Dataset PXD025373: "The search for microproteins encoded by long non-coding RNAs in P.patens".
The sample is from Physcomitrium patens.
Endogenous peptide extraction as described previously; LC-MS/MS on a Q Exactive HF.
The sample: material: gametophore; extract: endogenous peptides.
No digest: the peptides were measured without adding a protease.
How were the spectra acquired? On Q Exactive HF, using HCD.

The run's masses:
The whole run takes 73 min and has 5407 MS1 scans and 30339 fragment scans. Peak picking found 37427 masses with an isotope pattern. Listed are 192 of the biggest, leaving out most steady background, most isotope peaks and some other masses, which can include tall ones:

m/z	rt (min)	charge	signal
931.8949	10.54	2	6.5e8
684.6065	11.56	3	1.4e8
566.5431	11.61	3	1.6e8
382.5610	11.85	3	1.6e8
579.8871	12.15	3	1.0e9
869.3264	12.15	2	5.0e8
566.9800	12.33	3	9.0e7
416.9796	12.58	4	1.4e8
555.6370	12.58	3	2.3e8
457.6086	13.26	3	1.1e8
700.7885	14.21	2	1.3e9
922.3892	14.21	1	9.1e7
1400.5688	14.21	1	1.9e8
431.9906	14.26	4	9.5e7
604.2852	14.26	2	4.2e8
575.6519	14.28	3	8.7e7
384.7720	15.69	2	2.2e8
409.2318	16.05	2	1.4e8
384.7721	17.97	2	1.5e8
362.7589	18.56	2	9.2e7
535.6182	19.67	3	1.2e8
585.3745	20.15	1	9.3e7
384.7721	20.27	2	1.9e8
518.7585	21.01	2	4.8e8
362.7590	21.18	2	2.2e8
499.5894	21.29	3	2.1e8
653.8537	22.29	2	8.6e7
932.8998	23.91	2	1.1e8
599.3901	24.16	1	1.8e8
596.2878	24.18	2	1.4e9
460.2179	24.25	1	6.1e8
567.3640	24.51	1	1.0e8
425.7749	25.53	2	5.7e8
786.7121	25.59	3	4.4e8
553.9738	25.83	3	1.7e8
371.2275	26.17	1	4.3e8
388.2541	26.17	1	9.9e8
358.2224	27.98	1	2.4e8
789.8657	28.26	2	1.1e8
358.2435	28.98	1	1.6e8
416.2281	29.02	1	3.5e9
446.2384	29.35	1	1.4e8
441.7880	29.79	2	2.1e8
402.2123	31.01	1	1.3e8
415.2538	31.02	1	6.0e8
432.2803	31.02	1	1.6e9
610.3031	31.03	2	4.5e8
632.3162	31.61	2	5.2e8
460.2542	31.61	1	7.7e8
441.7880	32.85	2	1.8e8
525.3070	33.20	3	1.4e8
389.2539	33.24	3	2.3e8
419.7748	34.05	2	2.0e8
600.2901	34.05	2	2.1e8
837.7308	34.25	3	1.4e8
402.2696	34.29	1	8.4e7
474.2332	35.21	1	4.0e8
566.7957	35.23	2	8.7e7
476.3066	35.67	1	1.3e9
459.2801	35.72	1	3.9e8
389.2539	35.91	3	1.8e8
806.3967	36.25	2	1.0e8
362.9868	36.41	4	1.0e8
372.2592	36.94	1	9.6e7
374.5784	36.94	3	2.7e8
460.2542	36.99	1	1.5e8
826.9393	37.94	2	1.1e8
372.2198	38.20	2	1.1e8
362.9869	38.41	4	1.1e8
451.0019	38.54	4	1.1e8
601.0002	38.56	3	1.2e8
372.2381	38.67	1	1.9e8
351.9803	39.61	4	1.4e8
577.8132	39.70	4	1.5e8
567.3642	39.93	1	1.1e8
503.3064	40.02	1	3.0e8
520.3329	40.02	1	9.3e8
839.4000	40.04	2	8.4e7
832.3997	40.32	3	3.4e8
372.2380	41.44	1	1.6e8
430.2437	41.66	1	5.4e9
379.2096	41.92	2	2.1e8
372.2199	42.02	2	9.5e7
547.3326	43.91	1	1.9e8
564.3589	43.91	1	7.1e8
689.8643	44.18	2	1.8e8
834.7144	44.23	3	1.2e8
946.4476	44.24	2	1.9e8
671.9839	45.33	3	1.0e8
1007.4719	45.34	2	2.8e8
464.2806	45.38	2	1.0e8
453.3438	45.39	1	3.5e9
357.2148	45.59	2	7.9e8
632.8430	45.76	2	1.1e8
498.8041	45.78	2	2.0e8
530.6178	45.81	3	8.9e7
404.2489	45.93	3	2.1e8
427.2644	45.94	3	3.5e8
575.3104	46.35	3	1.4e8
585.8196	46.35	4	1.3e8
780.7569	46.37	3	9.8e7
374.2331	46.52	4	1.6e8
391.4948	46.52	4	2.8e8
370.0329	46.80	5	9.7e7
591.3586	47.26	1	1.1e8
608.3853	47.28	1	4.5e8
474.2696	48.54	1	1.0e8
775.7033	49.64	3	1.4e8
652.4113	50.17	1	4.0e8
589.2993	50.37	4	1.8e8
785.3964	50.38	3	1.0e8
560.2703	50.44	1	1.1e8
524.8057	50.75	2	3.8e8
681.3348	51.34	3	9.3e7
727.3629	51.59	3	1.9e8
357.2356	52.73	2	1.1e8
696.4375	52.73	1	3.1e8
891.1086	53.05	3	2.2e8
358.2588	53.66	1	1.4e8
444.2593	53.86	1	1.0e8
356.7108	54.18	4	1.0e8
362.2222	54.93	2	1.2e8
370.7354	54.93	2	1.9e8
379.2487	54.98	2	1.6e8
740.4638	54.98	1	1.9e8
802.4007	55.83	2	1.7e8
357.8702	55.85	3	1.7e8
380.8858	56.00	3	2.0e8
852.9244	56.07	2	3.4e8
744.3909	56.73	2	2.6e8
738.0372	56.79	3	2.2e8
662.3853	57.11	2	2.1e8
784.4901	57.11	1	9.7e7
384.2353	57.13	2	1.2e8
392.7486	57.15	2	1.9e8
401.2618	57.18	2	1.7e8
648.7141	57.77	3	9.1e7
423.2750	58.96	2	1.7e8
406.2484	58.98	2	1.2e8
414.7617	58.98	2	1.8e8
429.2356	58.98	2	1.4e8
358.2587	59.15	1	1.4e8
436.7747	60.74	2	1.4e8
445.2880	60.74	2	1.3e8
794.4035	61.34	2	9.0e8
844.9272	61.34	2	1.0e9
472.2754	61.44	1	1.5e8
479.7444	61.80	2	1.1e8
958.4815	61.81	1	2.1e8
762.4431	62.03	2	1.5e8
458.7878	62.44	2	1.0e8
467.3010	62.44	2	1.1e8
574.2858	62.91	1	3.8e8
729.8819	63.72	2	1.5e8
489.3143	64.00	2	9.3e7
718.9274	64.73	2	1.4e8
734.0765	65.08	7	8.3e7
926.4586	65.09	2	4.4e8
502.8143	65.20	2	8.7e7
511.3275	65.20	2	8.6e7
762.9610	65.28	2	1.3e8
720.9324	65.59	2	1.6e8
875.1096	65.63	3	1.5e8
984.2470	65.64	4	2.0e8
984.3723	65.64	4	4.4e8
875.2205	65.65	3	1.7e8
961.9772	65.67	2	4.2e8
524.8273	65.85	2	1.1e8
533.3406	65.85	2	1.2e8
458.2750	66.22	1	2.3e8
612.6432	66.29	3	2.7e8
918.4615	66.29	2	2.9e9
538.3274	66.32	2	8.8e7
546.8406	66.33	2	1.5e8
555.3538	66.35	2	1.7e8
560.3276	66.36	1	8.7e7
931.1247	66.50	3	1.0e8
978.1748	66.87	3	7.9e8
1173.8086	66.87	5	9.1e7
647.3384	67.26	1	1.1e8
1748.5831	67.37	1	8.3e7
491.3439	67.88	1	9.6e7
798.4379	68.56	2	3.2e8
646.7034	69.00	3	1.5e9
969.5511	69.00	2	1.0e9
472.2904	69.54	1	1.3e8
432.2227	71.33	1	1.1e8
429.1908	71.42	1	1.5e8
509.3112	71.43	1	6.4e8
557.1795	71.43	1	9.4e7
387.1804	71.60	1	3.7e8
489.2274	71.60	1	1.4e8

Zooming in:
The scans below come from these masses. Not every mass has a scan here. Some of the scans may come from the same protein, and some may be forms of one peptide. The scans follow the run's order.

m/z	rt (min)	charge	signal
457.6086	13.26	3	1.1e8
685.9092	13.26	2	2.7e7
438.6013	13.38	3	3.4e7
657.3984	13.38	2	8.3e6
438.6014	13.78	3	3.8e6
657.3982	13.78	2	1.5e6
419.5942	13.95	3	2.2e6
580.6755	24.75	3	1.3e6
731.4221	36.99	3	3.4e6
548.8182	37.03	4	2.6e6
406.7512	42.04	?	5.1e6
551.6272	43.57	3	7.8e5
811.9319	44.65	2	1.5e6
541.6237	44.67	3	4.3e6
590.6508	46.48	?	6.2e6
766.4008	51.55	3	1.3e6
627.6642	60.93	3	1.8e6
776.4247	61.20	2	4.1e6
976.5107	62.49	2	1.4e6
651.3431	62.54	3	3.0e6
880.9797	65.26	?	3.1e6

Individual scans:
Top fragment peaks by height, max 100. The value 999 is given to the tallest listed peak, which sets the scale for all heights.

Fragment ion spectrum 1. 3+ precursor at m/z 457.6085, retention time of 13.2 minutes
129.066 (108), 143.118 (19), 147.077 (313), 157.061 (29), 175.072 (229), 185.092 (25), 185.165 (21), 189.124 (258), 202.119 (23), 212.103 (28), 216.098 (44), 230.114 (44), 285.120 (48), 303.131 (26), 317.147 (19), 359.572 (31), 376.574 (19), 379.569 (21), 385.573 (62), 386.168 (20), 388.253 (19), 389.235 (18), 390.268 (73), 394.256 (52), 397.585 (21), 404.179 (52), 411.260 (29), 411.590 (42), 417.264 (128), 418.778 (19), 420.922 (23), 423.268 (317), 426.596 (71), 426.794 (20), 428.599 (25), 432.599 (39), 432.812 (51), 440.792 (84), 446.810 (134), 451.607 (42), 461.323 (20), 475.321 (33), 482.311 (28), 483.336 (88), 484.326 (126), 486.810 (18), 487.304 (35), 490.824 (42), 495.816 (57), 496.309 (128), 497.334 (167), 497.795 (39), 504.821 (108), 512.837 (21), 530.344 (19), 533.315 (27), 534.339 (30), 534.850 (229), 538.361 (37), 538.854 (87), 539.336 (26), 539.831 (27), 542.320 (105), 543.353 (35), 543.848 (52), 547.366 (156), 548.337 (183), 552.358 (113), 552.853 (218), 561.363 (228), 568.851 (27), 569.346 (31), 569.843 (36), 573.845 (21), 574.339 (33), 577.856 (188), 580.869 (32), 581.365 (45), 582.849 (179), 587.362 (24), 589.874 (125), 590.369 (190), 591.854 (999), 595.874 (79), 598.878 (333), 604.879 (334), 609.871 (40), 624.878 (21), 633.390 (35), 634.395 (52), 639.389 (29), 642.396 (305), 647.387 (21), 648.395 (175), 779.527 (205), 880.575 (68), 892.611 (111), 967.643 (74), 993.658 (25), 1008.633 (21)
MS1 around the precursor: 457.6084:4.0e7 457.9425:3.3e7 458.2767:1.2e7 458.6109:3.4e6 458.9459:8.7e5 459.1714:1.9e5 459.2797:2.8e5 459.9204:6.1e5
Shortlist:
1) SSQTPKRKVAVLG (99%)
Protein: Malate dehydrogenase (LOC112280991, A0A2K1KPB8)
Fragment assignments:
147.077 → a2+
157.061 → b2-H2O+
175.072 → b2+
189.124 → y2+
202.119 → int QT-CO
212.103 → int QT-H2O
216.098 → int SQ
230.114 → int QT
285.120 → b3-H2O+
303.131 → b3+
317.147 → int SQT
386.168 → b4-H2O+
404.179 → b4+
428.599 → y12+++
451.607 → precursor-H2O+++
484.326 → y9++
497.795 → b9-H2O++
533.315 → b10-H2O++
534.850 → y10++
542.320 → b10++
582.849 → b11-H2O++
589.874 → y11-H2O++
590.369 → y11-NH3++
591.854 → b11++
598.878 → y11++
633.390 → y12-H2O++
639.389 → b12-H2O++
642.396 → y12++
648.395 → b12++
967.643 → y9+

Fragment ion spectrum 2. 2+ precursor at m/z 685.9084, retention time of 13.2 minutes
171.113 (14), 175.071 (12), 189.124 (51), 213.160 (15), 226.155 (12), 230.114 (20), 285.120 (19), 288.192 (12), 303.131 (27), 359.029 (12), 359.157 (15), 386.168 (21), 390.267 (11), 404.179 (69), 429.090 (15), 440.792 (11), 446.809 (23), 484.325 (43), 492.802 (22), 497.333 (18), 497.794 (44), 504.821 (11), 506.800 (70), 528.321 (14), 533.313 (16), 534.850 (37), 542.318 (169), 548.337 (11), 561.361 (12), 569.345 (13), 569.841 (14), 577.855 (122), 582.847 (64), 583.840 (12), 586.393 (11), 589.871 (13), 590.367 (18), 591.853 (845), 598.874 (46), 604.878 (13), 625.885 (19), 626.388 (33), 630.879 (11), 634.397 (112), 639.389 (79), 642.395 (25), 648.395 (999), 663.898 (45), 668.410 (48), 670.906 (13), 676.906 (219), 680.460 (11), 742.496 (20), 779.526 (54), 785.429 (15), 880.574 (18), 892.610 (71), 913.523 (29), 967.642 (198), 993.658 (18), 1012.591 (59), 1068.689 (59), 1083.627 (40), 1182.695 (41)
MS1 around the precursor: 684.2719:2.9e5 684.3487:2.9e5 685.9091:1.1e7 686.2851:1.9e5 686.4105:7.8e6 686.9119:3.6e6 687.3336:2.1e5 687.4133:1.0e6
The same neutral mass as scan 1, in a different charge state and at about the same time. Shared peaks include that scan's b11++, b12++, y2+, y9+, y9++, y10++, y11++ and y12++.
Shortlist:
1) SSQTPKRKVAVLG (99%)
Protein: Malate dehydrogenase (LOC112280991, A0A2K1KPB8)
Fragment assignments:
171.113 → y2-H2O+
175.071 → b2+
189.124 → y2+
213.160 → int VL
226.155 → int PK
230.114 → int QT
285.120 → b3-H2O+
288.192 → y3+
303.131 → b3+
386.168 → b4-H2O+
404.179 → b4+
484.325 → y9++
497.794 → b9-H2O++
506.800 → b9++
533.313 → b10-H2O++
534.850 → y10++
542.318 → b10++
582.847 → b11-H2O++
586.393 → y6+
589.871 → y11-H2O++
590.367 → y11-NH3++
591.853 → b11++
598.874 → y11++
639.389 → b12-H2O++
642.395 → y12++
648.395 → b12++
676.906 → precursor-H2O++
680.460 → int PKRKVA
742.496 → y7+
785.429 → b7+
913.523 → b8+
967.642 → y9+
1012.591 → b9+
1068.689 → y10+
1083.627 → b10+
1182.695 → b11+

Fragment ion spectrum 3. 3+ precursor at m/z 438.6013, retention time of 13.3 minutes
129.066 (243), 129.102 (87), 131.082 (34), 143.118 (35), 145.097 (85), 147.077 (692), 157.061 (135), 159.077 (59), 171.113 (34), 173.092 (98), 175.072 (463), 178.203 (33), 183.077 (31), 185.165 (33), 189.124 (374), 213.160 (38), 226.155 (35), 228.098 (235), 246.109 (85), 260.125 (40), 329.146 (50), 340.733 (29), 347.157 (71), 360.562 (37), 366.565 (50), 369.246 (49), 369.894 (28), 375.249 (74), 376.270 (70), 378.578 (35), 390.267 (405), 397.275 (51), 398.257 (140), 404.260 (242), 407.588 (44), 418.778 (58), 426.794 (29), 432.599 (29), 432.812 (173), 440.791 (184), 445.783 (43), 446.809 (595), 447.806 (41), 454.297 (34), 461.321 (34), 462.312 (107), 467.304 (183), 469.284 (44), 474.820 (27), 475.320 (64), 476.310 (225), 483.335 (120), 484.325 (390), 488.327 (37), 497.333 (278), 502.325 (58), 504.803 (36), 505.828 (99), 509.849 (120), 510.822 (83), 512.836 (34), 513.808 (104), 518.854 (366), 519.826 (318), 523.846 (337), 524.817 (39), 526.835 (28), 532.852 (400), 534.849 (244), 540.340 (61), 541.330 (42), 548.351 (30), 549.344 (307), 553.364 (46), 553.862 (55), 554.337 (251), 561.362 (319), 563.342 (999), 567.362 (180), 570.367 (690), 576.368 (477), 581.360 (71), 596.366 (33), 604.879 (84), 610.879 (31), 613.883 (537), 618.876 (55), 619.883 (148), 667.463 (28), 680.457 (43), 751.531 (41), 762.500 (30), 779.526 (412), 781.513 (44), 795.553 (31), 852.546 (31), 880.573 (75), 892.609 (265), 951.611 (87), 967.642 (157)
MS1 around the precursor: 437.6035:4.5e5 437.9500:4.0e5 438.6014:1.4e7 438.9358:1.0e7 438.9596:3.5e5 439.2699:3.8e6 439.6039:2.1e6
Shortlist:
1) SSATPKRKVAVLG (99%)
Protein: a variant or close relative of Malate dehydrogenase (LOC112280991, A0A2K1KPB8)
Fragment assignments:
131.082 → int SA-CO
145.097 → int AT-CO
147.077 → a2+
157.061 → b2-H2O+
159.077 → int SA
171.113 → y2-H2O+
173.092 → int AT
175.072 → b2+
185.165 → int VL-CO
189.124 → y2+
213.160 → int VL
226.155 → int PK
228.098 → b3-H2O+
246.109 → b3+
260.125 → int SAT
329.146 → b4-H2O+
347.157 → b4+
432.599 → precursor-H2O+++
469.284 → b9-H2O++
484.325 → y9++
504.803 → b10-H2O++
513.808 → b10++
534.849 → y10++
554.337 → b11-H2O++
561.362 → y11-H2O++
563.342 → b11++
570.367 → y11++
604.879 → y12-H2O++
610.879 → b12-H2O++
613.883 → y12++
619.883 → b12++
680.457 → int PKRKVA
967.642 → y9+

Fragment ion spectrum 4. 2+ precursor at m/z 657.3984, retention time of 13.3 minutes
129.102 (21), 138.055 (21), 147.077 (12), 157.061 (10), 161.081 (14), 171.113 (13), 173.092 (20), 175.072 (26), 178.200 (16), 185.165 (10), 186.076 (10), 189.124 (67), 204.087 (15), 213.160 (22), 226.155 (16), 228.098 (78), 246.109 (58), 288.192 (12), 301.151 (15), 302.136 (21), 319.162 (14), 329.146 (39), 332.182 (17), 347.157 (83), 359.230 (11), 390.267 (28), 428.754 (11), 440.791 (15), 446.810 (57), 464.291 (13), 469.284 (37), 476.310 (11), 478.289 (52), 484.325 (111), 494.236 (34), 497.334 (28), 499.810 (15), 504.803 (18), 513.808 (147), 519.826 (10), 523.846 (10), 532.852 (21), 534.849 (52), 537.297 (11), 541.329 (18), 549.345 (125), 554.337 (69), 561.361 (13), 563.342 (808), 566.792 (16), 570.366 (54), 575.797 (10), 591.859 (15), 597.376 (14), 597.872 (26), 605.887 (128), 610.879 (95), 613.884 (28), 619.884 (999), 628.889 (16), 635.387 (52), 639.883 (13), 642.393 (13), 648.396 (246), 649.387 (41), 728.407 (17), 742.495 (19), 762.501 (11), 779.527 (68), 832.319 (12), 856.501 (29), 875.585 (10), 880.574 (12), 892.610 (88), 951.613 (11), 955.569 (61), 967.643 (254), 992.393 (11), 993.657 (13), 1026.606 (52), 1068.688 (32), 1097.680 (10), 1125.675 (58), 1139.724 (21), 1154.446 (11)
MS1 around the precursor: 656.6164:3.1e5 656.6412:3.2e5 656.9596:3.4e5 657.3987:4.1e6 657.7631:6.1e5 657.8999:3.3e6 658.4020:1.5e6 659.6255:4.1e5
Same neutral mass as scan 3, at another charge and at about the same time. The peaks in common include scan 3's b11++, b12++, y2+, y9+, y9++, y10++, y11++ and y12++.
Shortlist:
1) SSATPKRKVAVLG (99%)
Protein: a variant or close relative of Malate dehydrogenase (LOC112280991, A0A2K1KPB8)
Fragment assignments:
147.077 → a2+
157.061 → b2-H2O+
171.113 → y2-H2O+
173.092 → int AT
175.072 → b2+
185.165 → int VL-CO
189.124 → y2+
213.160 → int VL
226.155 → int PK
228.098 → b3-H2O+
246.109 → b3+
288.192 → y3+
319.162 → a4+
329.146 → b4-H2O+
347.157 → b4+
359.230 → y4+
428.754 → b8++
469.284 → b9-H2O++
478.289 → b9++
484.325 → y9++
504.803 → b10-H2O++
513.808 → b10++
534.849 → y10++
554.337 → b11-H2O++
561.361 → y11-H2O++
563.342 → b11++
570.366 → y11++
610.879 → b12-H2O++
613.884 → y12++
619.884 → b12++
648.396 → precursor-H2O++
728.407 → b7+
742.495 → y7+
856.501 → b8+
955.569 → b9+
967.643 → y9+
1026.606 → b10+
1068.688 → y10+
1097.680 → a11+
1125.675 → b11+
1139.724 → y11+

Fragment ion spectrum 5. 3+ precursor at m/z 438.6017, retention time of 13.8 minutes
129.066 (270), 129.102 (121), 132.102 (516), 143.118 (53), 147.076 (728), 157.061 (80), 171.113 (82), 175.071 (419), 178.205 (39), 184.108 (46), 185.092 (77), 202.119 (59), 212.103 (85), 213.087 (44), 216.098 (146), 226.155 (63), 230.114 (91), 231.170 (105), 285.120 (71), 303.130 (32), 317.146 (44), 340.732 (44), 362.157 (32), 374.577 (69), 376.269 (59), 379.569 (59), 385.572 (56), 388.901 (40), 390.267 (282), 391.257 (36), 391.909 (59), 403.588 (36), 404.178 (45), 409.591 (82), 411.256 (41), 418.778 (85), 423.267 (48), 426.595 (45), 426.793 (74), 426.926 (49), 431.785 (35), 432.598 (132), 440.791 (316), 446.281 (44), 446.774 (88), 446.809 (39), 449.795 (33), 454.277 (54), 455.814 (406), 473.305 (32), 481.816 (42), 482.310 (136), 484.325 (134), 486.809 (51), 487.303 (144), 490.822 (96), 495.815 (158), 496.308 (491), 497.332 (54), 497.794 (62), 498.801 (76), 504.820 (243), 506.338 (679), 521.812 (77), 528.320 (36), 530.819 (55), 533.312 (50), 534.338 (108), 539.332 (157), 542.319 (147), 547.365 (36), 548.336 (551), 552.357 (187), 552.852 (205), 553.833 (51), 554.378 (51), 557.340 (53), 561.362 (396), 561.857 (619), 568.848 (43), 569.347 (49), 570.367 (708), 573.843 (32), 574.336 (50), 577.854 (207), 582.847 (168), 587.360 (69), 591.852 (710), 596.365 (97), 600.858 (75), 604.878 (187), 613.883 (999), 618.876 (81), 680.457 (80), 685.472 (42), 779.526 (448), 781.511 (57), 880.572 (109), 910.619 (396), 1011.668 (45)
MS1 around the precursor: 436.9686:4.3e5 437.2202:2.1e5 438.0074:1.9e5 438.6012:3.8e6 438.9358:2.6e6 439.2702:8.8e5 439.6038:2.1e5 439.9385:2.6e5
Relative to scan 2, the neutral mass is about 57.02 Da lighter. Shared peaks include that scan's b2+, b3+, b4+, b10++ and b11++. Shifted by that mass, divided by the ion's charge: scan 2's y2+ to 132.102 (y1+ here), y3+ to 231.170 (y2+ here), y7+ to 685.472 (y6+ here), y9+ to 910.619 (y8+ here), y9++ to 455.814 (y8++ here).
Shortlist:
1) SSQTPKRKVAVL (99%)
Protein: Malate dehydrogenase (LOC112280991, A0A2K1KPB8)
Fragment assignments:
132.102 → y1+
143.118 → int VA-CO
147.076 → a2+
157.061 → b2-H2O+
171.113 → int VA
175.071 → b2+
202.119 → int QT-CO
212.103 → int QT-H2O
216.098 → int SQ
226.155 → int PK
230.114 → int QT
231.170 → y2+
285.120 → b3-H2O+
303.130 → b3+
317.146 → int SQT
404.178 → b4+
409.591 → y11+++
432.598 → precursor-H2O+++
455.814 → y8++
497.332 → y9-H2O++
497.794 → b9-H2O++
506.338 → y9++
533.312 → b10-H2O++
542.319 → b10++
561.362 → y10-H2O++
561.857 → y10-NH3++
570.367 → y10++
582.847 → b11-H2O++
591.852 → b11++
604.878 → y11-H2O++
613.883 → y11++
680.457 → int PKRKVA
685.472 → y6+
910.619 → y8+
1011.668 → y9+

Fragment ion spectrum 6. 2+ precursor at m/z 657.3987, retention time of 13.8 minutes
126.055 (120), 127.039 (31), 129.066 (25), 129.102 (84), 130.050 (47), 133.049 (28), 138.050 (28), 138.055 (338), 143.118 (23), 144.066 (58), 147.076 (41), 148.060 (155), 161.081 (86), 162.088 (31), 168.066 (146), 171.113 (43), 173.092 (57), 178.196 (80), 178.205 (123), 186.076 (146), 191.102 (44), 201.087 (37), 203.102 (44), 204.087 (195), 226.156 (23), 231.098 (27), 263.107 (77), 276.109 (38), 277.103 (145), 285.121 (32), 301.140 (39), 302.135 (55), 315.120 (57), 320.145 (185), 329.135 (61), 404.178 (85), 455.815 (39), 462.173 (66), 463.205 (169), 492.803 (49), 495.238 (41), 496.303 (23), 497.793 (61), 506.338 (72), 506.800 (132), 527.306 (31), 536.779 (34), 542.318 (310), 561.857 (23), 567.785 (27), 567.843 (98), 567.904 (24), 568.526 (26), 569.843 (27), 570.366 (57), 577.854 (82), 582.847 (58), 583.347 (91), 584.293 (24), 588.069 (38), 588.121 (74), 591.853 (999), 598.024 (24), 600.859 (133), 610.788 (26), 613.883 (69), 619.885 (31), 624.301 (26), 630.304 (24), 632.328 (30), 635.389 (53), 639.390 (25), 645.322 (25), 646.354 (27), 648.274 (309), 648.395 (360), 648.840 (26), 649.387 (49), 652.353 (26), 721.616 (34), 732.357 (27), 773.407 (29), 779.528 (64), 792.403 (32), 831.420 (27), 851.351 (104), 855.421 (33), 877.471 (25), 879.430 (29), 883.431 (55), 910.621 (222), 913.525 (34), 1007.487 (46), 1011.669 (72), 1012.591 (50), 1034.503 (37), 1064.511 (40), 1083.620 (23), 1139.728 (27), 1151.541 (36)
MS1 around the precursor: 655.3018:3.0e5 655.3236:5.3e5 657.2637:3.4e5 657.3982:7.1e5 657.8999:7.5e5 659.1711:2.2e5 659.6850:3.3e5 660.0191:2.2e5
The same neutral mass as scan 5, at another charge and at about the same time. Shared peaks include scan 5's b10++, b11++, y8+, y8++, y9+, y9++, y10++ and y11++.
Shortlist:
1) SSQTPKRKVAVL (99%)
Protein: Malate dehydrogenase (LOC112280991, A0A2K1KPB8)
Fragment assignments:
147.076 → a2+
285.121 → b3-H2O+
404.178 → b4+
455.815 → y8++
497.793 → b9-H2O++
506.338 → y9++
506.800 → b9++
542.318 → b10++
561.857 → y10-NH3++
570.366 → y10++
582.847 → b11-H2O++
591.853 → b11++
613.883 → y11++
648.395 → precursor-H2O++
910.621 → y8+
913.525 → b8+
1011.669 → y9+
1012.591 → b9+
1083.620 → b10+
1139.728 → y10+

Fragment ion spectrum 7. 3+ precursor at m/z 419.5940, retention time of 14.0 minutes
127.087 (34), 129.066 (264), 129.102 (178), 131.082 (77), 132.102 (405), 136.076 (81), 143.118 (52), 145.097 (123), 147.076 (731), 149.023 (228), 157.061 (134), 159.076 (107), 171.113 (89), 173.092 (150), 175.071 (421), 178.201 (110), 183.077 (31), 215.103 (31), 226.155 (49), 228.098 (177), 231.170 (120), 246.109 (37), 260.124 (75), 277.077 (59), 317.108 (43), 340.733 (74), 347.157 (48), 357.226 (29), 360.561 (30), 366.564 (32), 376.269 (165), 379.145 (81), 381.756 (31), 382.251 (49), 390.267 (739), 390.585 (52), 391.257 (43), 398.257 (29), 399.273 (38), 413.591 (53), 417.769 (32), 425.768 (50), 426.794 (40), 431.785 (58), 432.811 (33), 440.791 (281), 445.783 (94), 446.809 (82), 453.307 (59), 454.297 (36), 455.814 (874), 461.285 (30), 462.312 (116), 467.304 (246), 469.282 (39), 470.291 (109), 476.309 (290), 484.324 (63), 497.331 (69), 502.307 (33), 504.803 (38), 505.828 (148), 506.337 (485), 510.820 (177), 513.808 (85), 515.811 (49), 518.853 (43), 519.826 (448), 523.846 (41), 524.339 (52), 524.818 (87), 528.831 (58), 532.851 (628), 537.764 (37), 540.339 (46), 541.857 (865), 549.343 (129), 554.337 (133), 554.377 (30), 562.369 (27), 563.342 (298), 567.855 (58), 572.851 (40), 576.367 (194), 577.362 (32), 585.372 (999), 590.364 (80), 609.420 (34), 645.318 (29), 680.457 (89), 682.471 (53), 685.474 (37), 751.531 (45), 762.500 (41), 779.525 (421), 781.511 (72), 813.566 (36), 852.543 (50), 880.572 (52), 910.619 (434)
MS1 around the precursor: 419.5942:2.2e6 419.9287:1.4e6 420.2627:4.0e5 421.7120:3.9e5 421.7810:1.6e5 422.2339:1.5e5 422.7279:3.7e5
Compared with scan 3, the neutral mass is about 57.02 Da lighter. Recurring here: that scan's b2+, b3+, b4+, b10++ and b11++. Shifted by that mass, divided by the ion's charge: scan 3's y2+ to 132.102 (y1+ here), y9+ to 910.619 (y8+ here), y9++ to 455.814 (y8++ here), y10++ to 506.337 (y9++ here), y11++ to 541.857 (y10++ here).
Shortlist:
1) SSATPKRKVAVL (98%)
Protein: a variant or close relative of Malate dehydrogenase (LOC112280991, A0A2K1KPB8)
Fragment assignments:
131.082 → int SA-CO
132.102 → y1+
143.118 → int VA-CO
145.097 → int AT-CO
147.076 → a2+
157.061 → b2-H2O+
159.076 → int SA
171.113 → int VA
173.092 → int AT
175.071 → b2+
226.155 → int PK
228.098 → b3-H2O+
231.170 → y2+
246.109 → b3+
260.124 → int SAT
347.157 → b4+
390.585 → y11+++
413.591 → precursor-H2O+++
455.814 → y8++
469.282 → b9-H2O++
497.331 → y9-H2O++
504.803 → b10-H2O++
506.337 → y9++
513.808 → b10++
532.851 → y10-H2O++
541.857 → y10++
554.337 → b11-H2O++
563.342 → b11++
576.367 → y11-H2O++
585.372 → y11++
609.420 → int PKRKV
680.457 → int PKRKVA
685.474 → y6+
813.566 → y7+
910.619 → y8+

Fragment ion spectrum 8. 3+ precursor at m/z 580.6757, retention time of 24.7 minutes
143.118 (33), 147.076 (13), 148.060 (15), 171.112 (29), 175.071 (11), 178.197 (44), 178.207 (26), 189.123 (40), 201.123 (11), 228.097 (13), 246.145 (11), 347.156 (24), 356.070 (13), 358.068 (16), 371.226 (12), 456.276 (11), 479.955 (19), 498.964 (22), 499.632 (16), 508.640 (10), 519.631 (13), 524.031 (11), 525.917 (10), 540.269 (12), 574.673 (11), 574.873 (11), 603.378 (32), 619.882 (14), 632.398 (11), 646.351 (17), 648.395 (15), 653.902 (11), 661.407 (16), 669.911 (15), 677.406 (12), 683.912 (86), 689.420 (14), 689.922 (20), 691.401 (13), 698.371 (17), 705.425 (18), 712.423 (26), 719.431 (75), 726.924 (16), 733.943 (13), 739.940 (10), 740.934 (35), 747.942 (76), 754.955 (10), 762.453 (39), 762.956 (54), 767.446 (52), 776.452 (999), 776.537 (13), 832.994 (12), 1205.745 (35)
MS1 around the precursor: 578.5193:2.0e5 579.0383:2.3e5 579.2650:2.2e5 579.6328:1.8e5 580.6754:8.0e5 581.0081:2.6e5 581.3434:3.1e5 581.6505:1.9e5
Compared with scan 4, this peptide measures about 426.22 Da heavier. The peaks in common include that scan's b2+, b4+, b12++ and y2+. Shifted by that mass, divided by the ion's charge: that scan's b11++ to 776.452 (b17++ here).
Shortlist:
1) SSATPKRKVAVLGAAGGIG (99%)
Protein: a variant or close relative of Malate dehydrogenase (LOC112280991, A0A2K1KPB8)
Fragment assignments:
147.076 → a2+
171.112 → y2-H2O+
175.071 → b2+
189.123 → y2+
228.097 → b3-H2O+
246.145 → y3+
347.156 → b4+
574.673 → precursor-H2O+++
619.882 → b12++
648.395 → b13++
683.912 → b14++
719.431 → b15++
747.942 → b16++
767.446 → b17-H2O++
776.452 → b17++
832.994 → b18++

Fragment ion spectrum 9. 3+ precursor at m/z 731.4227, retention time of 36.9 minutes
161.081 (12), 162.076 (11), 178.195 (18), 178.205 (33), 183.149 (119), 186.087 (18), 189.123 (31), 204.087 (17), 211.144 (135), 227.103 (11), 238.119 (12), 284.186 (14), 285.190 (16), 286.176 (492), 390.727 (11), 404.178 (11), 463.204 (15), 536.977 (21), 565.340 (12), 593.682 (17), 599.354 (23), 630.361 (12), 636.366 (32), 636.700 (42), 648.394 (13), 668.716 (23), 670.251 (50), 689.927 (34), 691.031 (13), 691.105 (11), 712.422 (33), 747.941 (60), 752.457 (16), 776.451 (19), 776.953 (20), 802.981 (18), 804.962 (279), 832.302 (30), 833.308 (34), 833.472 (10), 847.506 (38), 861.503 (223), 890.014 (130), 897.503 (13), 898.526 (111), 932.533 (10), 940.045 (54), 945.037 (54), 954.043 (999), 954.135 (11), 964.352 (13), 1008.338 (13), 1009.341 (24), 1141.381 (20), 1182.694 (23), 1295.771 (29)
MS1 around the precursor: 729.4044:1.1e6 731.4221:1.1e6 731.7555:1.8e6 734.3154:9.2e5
Against scan 1, this peptide measures about 821.44 Da heavier. The peaks in common include that scan's b4+, b12++ and y2+.
Shortlist:
1) SSQTPKRKVAVLGAAGGIGQPLG (99%)
Protein: Malate dehydrogenase (LOC112280991, A0A2K1KPB8)
Fragment assignments:
183.149 → int PL-CO
186.087 → int GQ
189.123 → y2+
211.144 → int PL
286.176 → y3+
404.178 → b4+
648.394 → b12++
712.422 → b14++
747.941 → b15++
776.451 → b16++
776.953 → b16++ 13C
804.962 → b17++
861.503 → b18++
890.014 → b19++
945.037 → b20-H2O++
954.043 → b20++
1182.694 → b11+
1295.771 → b12+

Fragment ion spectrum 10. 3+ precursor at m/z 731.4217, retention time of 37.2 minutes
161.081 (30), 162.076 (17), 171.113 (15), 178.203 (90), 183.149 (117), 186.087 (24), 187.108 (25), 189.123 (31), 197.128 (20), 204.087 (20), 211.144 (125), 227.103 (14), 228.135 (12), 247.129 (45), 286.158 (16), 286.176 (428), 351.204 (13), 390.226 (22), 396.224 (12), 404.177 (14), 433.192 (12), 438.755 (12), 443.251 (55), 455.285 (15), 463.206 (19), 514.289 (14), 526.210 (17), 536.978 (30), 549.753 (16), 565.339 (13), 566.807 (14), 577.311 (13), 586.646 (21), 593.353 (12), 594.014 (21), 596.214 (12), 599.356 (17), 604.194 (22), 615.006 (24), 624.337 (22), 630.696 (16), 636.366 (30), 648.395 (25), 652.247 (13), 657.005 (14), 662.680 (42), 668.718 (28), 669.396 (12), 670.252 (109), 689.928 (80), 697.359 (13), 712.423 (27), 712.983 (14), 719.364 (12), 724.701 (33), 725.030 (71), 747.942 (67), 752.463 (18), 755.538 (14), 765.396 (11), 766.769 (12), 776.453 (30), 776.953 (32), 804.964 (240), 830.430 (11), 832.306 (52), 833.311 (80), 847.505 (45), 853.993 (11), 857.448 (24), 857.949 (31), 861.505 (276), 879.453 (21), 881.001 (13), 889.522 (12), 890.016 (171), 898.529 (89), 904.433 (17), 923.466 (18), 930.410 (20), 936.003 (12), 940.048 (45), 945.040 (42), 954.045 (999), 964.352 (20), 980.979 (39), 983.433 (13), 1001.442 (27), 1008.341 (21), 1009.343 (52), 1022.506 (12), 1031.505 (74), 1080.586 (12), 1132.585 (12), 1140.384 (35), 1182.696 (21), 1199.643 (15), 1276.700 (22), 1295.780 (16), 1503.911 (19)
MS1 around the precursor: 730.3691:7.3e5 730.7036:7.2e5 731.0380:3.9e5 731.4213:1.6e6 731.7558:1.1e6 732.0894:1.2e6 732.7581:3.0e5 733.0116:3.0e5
Same precursor as scan 9 and at about the same time. The peaks in common include that scan's b15++, b16++, b17++, b18++, b19++, b20++, y2+ and y3+.
Shortlist:
1) SSQTPKRKVAVLGAAGGIGQPLG (99%)
Protein: Malate dehydrogenase (LOC112280991, A0A2K1KPB8)
Fragment assignments:
171.113 → y2-H2O+
183.149 → int PL-CO
186.087 → int GQ
189.123 → y2+
211.144 → int PL
228.135 → int GGI
286.176 → y3+
396.224 → y4-H2O+
404.177 → b4+
624.337 → y7-NH3+
648.395 → b12++
712.423 → b14++
747.942 → b15++
776.453 → b16++
776.953 → b16++ 13C
804.964 → b17++
861.505 → b18++
890.016 → b19++
945.040 → b20-H2O++
954.045 → b20++
1182.696 → b11+
1295.780 → b12+

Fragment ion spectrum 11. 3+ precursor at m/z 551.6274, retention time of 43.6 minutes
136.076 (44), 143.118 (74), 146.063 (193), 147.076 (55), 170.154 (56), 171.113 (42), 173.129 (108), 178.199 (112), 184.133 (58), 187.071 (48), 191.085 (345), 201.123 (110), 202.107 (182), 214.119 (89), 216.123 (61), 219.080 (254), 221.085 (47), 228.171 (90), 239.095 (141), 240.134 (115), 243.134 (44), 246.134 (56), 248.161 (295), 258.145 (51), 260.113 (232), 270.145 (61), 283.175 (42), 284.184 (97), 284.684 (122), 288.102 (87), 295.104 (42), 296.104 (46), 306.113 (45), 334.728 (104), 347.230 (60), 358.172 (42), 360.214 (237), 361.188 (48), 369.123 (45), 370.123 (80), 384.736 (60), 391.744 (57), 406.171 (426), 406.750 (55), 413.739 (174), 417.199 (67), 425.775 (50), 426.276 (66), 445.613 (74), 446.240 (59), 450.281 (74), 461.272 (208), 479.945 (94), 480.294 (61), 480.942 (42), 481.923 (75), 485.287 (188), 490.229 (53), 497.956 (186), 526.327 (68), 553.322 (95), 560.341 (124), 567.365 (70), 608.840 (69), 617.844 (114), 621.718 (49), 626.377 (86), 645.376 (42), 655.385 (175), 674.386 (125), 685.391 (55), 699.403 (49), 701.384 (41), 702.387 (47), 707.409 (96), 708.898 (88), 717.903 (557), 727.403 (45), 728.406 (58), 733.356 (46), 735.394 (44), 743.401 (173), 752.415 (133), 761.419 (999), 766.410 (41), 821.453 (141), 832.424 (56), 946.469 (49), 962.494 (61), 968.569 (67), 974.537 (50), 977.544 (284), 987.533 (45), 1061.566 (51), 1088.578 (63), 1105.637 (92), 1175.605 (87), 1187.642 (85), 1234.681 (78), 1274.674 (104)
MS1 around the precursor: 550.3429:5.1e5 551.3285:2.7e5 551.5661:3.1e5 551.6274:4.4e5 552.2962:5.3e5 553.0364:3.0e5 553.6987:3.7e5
Shortlist:
1) MSSIEKGVNFVNVKT (99%)
Protein: a variant or close relative of Malate dehydrogenase (LOC112280991, A0A2K1KPB8)
Fragment assignments:
173.129 → int SI-CO
191.085 → a2+
201.123 → int SI
214.119 → int VN
219.080 → b2+
228.171 → int VK
240.134 → int EK-H2O
243.134 → int IE
248.161 → y2+
258.145 → int EK
288.102 → b3-H2O+
306.113 → b3+
347.230 → y3+
361.188 → int VNF
417.199 → int SSIE
461.272 → y4+
553.322 → y10++
560.341 → y5+
608.840 → y11-H2O++
617.844 → y11++
674.386 → y12++
707.409 → y6+
708.898 → y13-H2O++
717.903 → y13++
733.356 → b7+
752.415 → y14-H2O++
761.419 → y14++
821.453 → y7+
832.424 → b8+
946.469 → b9+
977.544 → y9+
1105.637 → y10+
1234.681 → y11+

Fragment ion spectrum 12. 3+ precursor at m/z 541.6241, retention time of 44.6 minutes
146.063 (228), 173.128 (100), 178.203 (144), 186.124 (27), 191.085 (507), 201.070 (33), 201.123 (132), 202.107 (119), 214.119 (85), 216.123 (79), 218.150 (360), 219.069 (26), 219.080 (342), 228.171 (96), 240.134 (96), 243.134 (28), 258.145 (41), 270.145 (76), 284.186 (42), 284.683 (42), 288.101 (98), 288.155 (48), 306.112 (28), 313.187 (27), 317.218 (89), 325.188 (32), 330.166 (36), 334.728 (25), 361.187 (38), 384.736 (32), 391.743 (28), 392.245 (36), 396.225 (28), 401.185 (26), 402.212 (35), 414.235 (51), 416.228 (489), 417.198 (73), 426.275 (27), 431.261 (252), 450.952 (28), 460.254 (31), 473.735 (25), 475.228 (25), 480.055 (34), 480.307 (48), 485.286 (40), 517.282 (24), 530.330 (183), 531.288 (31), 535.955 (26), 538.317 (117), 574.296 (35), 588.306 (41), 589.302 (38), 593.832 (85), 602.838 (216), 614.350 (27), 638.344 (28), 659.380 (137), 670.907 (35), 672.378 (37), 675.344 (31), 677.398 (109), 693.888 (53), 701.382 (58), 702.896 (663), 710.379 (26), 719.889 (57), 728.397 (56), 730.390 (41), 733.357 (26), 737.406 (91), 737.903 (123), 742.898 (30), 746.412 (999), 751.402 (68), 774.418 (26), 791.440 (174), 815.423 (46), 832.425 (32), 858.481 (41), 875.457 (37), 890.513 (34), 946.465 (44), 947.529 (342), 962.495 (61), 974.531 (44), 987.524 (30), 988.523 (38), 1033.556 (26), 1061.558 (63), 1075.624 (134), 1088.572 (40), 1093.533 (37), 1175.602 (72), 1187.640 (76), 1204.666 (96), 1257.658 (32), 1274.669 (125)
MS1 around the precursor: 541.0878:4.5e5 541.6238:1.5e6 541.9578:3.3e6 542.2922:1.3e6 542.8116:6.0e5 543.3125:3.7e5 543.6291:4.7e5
Shortlist:
1) MSSIEKGVNFVNVKA (99%)
Protein: Malate dehydrogenase (LOC112280991, A0A2K1KPB8)
Fragment assignments:
186.124 → int KG
191.085 → a2+
201.070 → b2-H2O+
201.123 → y2-NH3+
214.119 → int VN
218.150 → y2+
219.080 → b2+
228.171 → int VK
240.134 → int EK-H2O
243.134 → int IE
258.145 → int EK
270.145 → int SSI-H2O
288.101 → b3-H2O+
288.155 → int SSI
306.112 → b3+
313.187 → int VNV
317.218 → y3+
330.166 → int SIE
361.187 → int VNF
396.225 → y7++
401.185 → b4-H2O+
414.235 → y4-NH3+
417.198 → int SSIE
431.261 → y4+
460.254 → int VNFV
473.735 → b9++
475.228 → int NFVN
530.330 → y5+
538.317 → y10++
593.832 → y11-H2O++
602.838 → y11++
659.380 → y12++
677.398 → y6+
693.888 → y13-H2O++
702.896 → y13++
733.357 → b7+
737.406 → y14-H2O++
737.903 → y14-NH3++
746.412 → y14++
774.418 → y7-NH3+
791.440 → y7+
832.425 → b8+
890.513 → y8+
946.465 → b9+
947.529 → y9+
1075.624 → y10+
1093.533 → b10+
1187.640 → y11-NH3+
1204.666 → y11+

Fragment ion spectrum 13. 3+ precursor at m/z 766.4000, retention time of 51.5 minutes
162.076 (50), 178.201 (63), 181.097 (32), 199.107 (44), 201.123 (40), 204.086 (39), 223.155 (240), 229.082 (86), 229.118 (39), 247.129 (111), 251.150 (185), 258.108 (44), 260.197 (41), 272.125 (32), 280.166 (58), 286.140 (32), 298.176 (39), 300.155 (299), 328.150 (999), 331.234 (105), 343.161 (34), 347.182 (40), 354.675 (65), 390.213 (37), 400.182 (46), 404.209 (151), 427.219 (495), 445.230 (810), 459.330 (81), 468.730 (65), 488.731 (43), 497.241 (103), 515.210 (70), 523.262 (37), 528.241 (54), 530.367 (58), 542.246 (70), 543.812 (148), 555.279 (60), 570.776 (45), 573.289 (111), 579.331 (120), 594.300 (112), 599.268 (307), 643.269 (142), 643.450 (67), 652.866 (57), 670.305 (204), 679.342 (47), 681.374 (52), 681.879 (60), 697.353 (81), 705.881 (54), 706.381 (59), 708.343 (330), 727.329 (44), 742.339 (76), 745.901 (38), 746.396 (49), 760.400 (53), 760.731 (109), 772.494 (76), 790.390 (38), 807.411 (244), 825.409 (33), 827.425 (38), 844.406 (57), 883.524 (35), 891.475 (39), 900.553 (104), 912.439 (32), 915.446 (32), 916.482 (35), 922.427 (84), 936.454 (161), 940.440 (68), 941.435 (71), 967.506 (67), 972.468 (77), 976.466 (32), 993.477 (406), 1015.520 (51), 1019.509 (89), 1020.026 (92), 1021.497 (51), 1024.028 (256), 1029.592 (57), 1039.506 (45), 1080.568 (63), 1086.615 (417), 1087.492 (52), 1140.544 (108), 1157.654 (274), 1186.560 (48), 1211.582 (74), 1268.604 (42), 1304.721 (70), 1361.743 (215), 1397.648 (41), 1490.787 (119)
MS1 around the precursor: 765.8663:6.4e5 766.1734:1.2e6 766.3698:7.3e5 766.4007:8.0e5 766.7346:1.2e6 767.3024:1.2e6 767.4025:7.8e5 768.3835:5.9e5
Shortlist:
1) HINTGANVEGFAGEQELAKALK (99%)
Protein: Malate dehydrogenase (LOC112280991, A0A2K1KPB8)
Fragment assignments:
201.123 → int VE-CO
223.155 → a2+
229.118 → int VE
251.150 → b2+
258.108 → int EQ
260.197 → y2+
286.140 → int VEG
331.234 → y3+
343.161 → int NVE
347.182 → b3-H2O+
354.675 → b7++
400.182 → int NVEG
404.209 → b8++
459.330 → y4+
468.730 → b9++
488.731 → b10-NH3++
497.241 → b10++
523.262 → b5+
530.367 → y5+
543.812 → y10++
570.776 → b11++
579.331 → y11++
594.300 → b6+
643.450 → y6+
652.866 → y12++
681.374 → y13++
681.879 → y13++ 13C
708.343 → b7+
745.901 → y14++
746.396 → y14++ 13C
760.400 → precursor-H2O+++
760.731 → precursor-NH3+++
772.494 → y7+
790.390 → b8-NH3+
807.411 → b8+
883.524 → y8-NH3+
900.553 → y8+
916.482 → y18++
936.454 → b9+
993.477 → b10+
1015.520 → y20-NH3++
1019.509 → b20++
1024.028 → y20++
1029.592 → y9+
1080.568 → y21++
1086.615 → y10+
1140.544 → b11+
1157.654 → y11+
1211.582 → b12+
1268.604 → b13+
1304.721 → y12+
1361.743 → y13+
1397.648 → b14+
1490.787 → y14+

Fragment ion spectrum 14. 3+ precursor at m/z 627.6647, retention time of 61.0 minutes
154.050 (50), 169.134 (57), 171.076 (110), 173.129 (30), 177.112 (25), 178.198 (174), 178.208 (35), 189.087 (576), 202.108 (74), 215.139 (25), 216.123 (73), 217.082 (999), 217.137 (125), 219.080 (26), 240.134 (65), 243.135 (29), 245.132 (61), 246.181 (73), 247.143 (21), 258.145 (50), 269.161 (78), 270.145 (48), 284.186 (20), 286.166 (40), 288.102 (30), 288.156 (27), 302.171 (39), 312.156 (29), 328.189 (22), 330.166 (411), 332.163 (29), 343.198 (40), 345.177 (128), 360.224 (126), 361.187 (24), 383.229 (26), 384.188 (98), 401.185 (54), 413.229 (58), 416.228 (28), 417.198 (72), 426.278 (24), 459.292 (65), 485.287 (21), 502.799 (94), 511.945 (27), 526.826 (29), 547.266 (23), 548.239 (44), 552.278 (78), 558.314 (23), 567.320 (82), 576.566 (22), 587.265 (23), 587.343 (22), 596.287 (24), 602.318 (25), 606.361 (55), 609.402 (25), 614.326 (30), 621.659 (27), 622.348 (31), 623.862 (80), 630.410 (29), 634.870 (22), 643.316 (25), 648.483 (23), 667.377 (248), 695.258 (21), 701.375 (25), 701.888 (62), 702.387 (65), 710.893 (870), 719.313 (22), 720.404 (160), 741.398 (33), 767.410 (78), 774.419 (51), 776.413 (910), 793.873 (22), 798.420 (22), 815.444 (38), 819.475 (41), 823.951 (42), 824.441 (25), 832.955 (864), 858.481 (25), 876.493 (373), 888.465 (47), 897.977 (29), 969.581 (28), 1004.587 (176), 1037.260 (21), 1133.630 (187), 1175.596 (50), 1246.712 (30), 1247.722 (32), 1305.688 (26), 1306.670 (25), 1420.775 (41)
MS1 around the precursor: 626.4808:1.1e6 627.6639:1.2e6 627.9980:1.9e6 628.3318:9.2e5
Shortlist:
1) SELMSSIEKGVNFVNVK (99%)
Protein: Malate dehydrogenase (LOC112280991, A0A2K1KPB8)
Fragment assignments:
189.087 → a2+
215.139 → int EL-CO
217.082 → b2+
217.137 → int LM-CO
219.080 → int MS
240.134 → int EK-H2O
243.135 → int EL
245.132 → int LM
246.181 → y2+
247.143 → int FV
258.145 → int EK
270.145 → int SSI-H2O
288.156 → int SSI
302.171 → a3+
312.156 → b3-H2O+
330.166 → b3+
332.163 → int LMS
343.198 → y3-NH3+
360.224 → y3+
361.187 → int VNF
417.198 → int SSIE
459.292 → y4+
502.799 → y9++
548.239 → b5+
558.314 → y10-H2O++
567.320 → y10++
606.361 → y5+
621.659 → precursor-H2O+++
623.862 → y11++
667.377 → y12++
701.888 → y13-H2O++
702.387 → y13-H2O++ 13C
710.893 → y13++
720.404 → y6+
767.410 → y14-H2O++
776.413 → y14++
819.475 → y7+
823.951 → y15-H2O++
824.441 → y15-NH3++
832.955 → y15++
876.493 → y8+
888.465 → y16-H2O++
1004.587 → y9+
1133.630 → y10+
1246.712 → y11+
1247.722 → y11+ 13C
1420.775 → y13+

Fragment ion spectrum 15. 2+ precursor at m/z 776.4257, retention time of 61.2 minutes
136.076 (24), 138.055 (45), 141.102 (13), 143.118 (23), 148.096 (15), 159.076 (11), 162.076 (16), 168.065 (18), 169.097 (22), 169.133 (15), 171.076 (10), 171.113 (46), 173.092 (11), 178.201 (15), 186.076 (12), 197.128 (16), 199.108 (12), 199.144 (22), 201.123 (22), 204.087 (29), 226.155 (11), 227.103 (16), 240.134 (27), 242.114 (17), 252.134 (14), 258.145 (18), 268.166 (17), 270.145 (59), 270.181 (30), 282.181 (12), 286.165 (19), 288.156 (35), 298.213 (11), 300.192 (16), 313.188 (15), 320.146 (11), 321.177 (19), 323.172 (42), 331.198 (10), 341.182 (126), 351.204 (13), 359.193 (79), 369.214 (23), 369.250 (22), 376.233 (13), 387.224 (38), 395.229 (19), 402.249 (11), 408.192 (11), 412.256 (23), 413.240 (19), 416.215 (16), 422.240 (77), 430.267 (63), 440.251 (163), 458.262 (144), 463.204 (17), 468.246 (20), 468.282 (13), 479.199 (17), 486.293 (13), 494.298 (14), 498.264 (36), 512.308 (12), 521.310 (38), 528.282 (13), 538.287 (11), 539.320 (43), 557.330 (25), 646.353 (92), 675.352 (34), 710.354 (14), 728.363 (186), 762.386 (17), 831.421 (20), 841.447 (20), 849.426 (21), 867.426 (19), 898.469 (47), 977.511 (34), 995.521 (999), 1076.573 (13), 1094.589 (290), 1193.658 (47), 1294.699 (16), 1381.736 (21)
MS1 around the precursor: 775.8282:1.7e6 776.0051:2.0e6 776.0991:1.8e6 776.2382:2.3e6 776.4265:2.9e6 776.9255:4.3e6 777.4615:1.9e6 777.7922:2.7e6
Shortlist:
1) VASTVVPGLPYFSSK (99%)
Protein: Malate dehydrogenase (LOC112280991, A0A2K1KPB8)
Fragment assignments:
136.076 → Y immonium
143.118 → a2+
159.076 → int AS
169.133 → int VP-CO
171.113 → b2+
197.128 → int VP
199.144 → int VV
201.123 → int TV
240.134 → b3-H2O+
258.145 → b3+
268.166 → int PGL
270.145 → int STV-H2O
282.181 → int TVV-H2O
288.156 → int STV
300.192 → int TVV
321.177 → y3+
331.198 → a4+
341.182 → b4-H2O+
359.193 → b4+
387.224 → int STVV
408.192 → int PYF
430.267 → a5+
440.251 → b5-H2O+
458.262 → b5+
468.246 → y4+
498.264 → y9++
528.282 → int PGLPY
539.320 → b6-H2O+
557.330 → b6+
675.352 → int PGLPYF
710.354 → y6-H2O+
728.363 → y6+
841.447 → y7+
898.469 → y8+
977.511 → y9-H2O+
995.521 → y9+
1076.573 → y10-H2O+
1094.589 → y10+
1193.658 → y11+
1294.699 → y12+
1381.736 → y13+

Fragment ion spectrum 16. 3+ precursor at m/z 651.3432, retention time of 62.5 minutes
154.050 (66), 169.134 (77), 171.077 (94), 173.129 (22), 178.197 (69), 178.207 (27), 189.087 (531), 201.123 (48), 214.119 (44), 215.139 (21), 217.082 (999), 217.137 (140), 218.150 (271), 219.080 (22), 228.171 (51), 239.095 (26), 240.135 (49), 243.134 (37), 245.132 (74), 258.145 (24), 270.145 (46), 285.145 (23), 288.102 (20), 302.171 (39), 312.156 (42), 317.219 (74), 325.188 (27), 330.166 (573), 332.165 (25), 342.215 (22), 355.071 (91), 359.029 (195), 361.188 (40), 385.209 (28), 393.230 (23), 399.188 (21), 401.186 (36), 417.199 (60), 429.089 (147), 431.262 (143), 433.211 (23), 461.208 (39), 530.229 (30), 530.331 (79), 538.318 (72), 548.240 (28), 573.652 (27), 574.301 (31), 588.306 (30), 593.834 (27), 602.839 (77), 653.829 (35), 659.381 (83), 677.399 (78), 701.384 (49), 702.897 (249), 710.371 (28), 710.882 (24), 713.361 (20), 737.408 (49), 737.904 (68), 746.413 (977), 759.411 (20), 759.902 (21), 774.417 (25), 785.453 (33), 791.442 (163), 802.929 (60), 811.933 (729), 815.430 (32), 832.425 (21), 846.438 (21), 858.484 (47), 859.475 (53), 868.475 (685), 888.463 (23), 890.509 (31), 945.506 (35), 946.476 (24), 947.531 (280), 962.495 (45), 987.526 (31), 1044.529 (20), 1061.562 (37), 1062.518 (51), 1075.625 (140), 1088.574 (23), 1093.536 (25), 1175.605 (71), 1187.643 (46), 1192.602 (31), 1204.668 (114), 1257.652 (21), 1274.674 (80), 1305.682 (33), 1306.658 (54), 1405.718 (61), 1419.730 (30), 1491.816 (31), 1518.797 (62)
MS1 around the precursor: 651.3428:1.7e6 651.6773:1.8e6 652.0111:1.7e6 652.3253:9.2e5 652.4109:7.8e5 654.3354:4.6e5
Against scan 14, this peptide measures about 71.04 Da heavier. The peaks in common include that scan's b2+, b3+ and b5+. Moved by the same mass: that scan's y2+ to 317.219 (y3+ here), y3+ to 431.262 (y4+ here), y4+ to 530.331 (y5+ here), y5+ to 677.399 (y6+ here), y6+ to 791.442 (y7+ here).
Shortlist:
1) SELMSSIEKGVNFVNVKA (99%)
Protein: Malate dehydrogenase (LOC112280991, A0A2K1KPB8)
Fragment assignments:
189.087 → a2+
201.123 → y2-NH3+
214.119 → int VN
215.139 → int EL-CO
217.082 → b2+
217.137 → int LM-CO
218.150 → y2+
219.080 → int MS
228.171 → int VK
240.135 → int EK-H2O
243.134 → int EL
245.132 → int LM
258.145 → int EK
302.171 → a3+
312.156 → b3-H2O+
317.219 → y3+
330.166 → b3+
332.165 → int LMS
342.215 → int NVK
361.188 → int VNF
417.199 → int SSIE
431.262 → y4+
433.211 → a4+
461.208 → b4+
530.229 → b5-H2O+
530.331 → y5+
538.318 → y10++
548.240 → b5+
593.834 → y11-H2O++
602.839 → y11++
659.381 → y12++
677.399 → y6+
702.897 → y13++
737.408 → y14-H2O++
737.904 → y14-NH3++
746.413 → y14++
774.417 → y7-NH3+
791.442 → y7+
802.929 → y15-H2O++
811.933 → y15++
859.475 → y16-H2O++
868.475 → y16++
890.509 → y8+
947.531 → y9+
1062.518 → b10+
1075.625 → y10+
1187.643 → y11-NH3+
1204.668 → y11+
1491.816 → y14+

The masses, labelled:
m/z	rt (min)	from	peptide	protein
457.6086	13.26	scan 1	SSQTPKRKVAVLG	Malate dehydrogenase (A0A2K1KPB8)
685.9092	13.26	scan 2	SSQTPKRKVAVLG	Malate dehydrogenase (A0A2K1KPB8)
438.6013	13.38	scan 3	SSATPKRKVAVLG	a variant or close relative of Malate dehydrogenase (A0A2K1KPB8)
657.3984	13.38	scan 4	SSATPKRKVAVLG	a variant or close relative of Malate dehydrogenase (A0A2K1KPB8)
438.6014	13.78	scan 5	SSQTPKRKVAVL	Malate dehydrogenase (A0A2K1KPB8)
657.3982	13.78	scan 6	SSQTPKRKVAVL	Malate dehydrogenase (A0A2K1KPB8)
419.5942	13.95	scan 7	SSATPKRKVAVL	a variant or close relative of Malate dehydrogenase (A0A2K1KPB8)
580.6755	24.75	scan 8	SSATPKRKVAVLGAAGGIG	a variant or close relative of Malate dehydrogenase (A0A2K1KPB8)
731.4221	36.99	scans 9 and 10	SSQTPKRKVAVLGAAGGIGQPLG	Malate dehydrogenase (A0A2K1KPB8)
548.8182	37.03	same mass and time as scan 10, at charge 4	SSQTPKRKVAVLGAAGGIGQPLG	Malate dehydrogenase (A0A2K1KPB8)
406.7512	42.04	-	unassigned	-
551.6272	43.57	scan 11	MSSIEKGVNFVNVKT	a variant or close relative of Malate dehydrogenase (A0A2K1KPB8)
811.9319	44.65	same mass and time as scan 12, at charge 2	MSSIEKGVNFVNVKA	Malate dehydrogenase (A0A2K1KPB8)
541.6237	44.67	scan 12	MSSIEKGVNFVNVKA	Malate dehydrogenase (A0A2K1KPB8)
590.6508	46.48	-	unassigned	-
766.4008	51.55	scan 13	HINTGANVEGFAGEQELAKALK	Malate dehydrogenase (A0A2K1KPB8)
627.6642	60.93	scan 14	SELMSSIEKGVNFVNVK	Malate dehydrogenase (A0A2K1KPB8)
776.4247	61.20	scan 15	VASTVVPGLPYFSSK	Malate dehydrogenase (A0A2K1KPB8)
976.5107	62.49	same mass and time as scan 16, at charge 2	SELMSSIEKGVNFVNVKA	Malate dehydrogenase (A0A2K1KPB8)
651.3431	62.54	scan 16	SELMSSIEKGVNFVNVKA	Malate dehydrogenase (A0A2K1KPB8)
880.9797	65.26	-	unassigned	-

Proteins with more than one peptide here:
- Scans 1, 2, 3, 4, 5, 6, 7, 8, 9, 10, 11, 12, 13, 14, 15 and 16: 12 peptides of Malate dehydrogenase (LOC112280991, A0A2K1KPB8) or of its close relatives.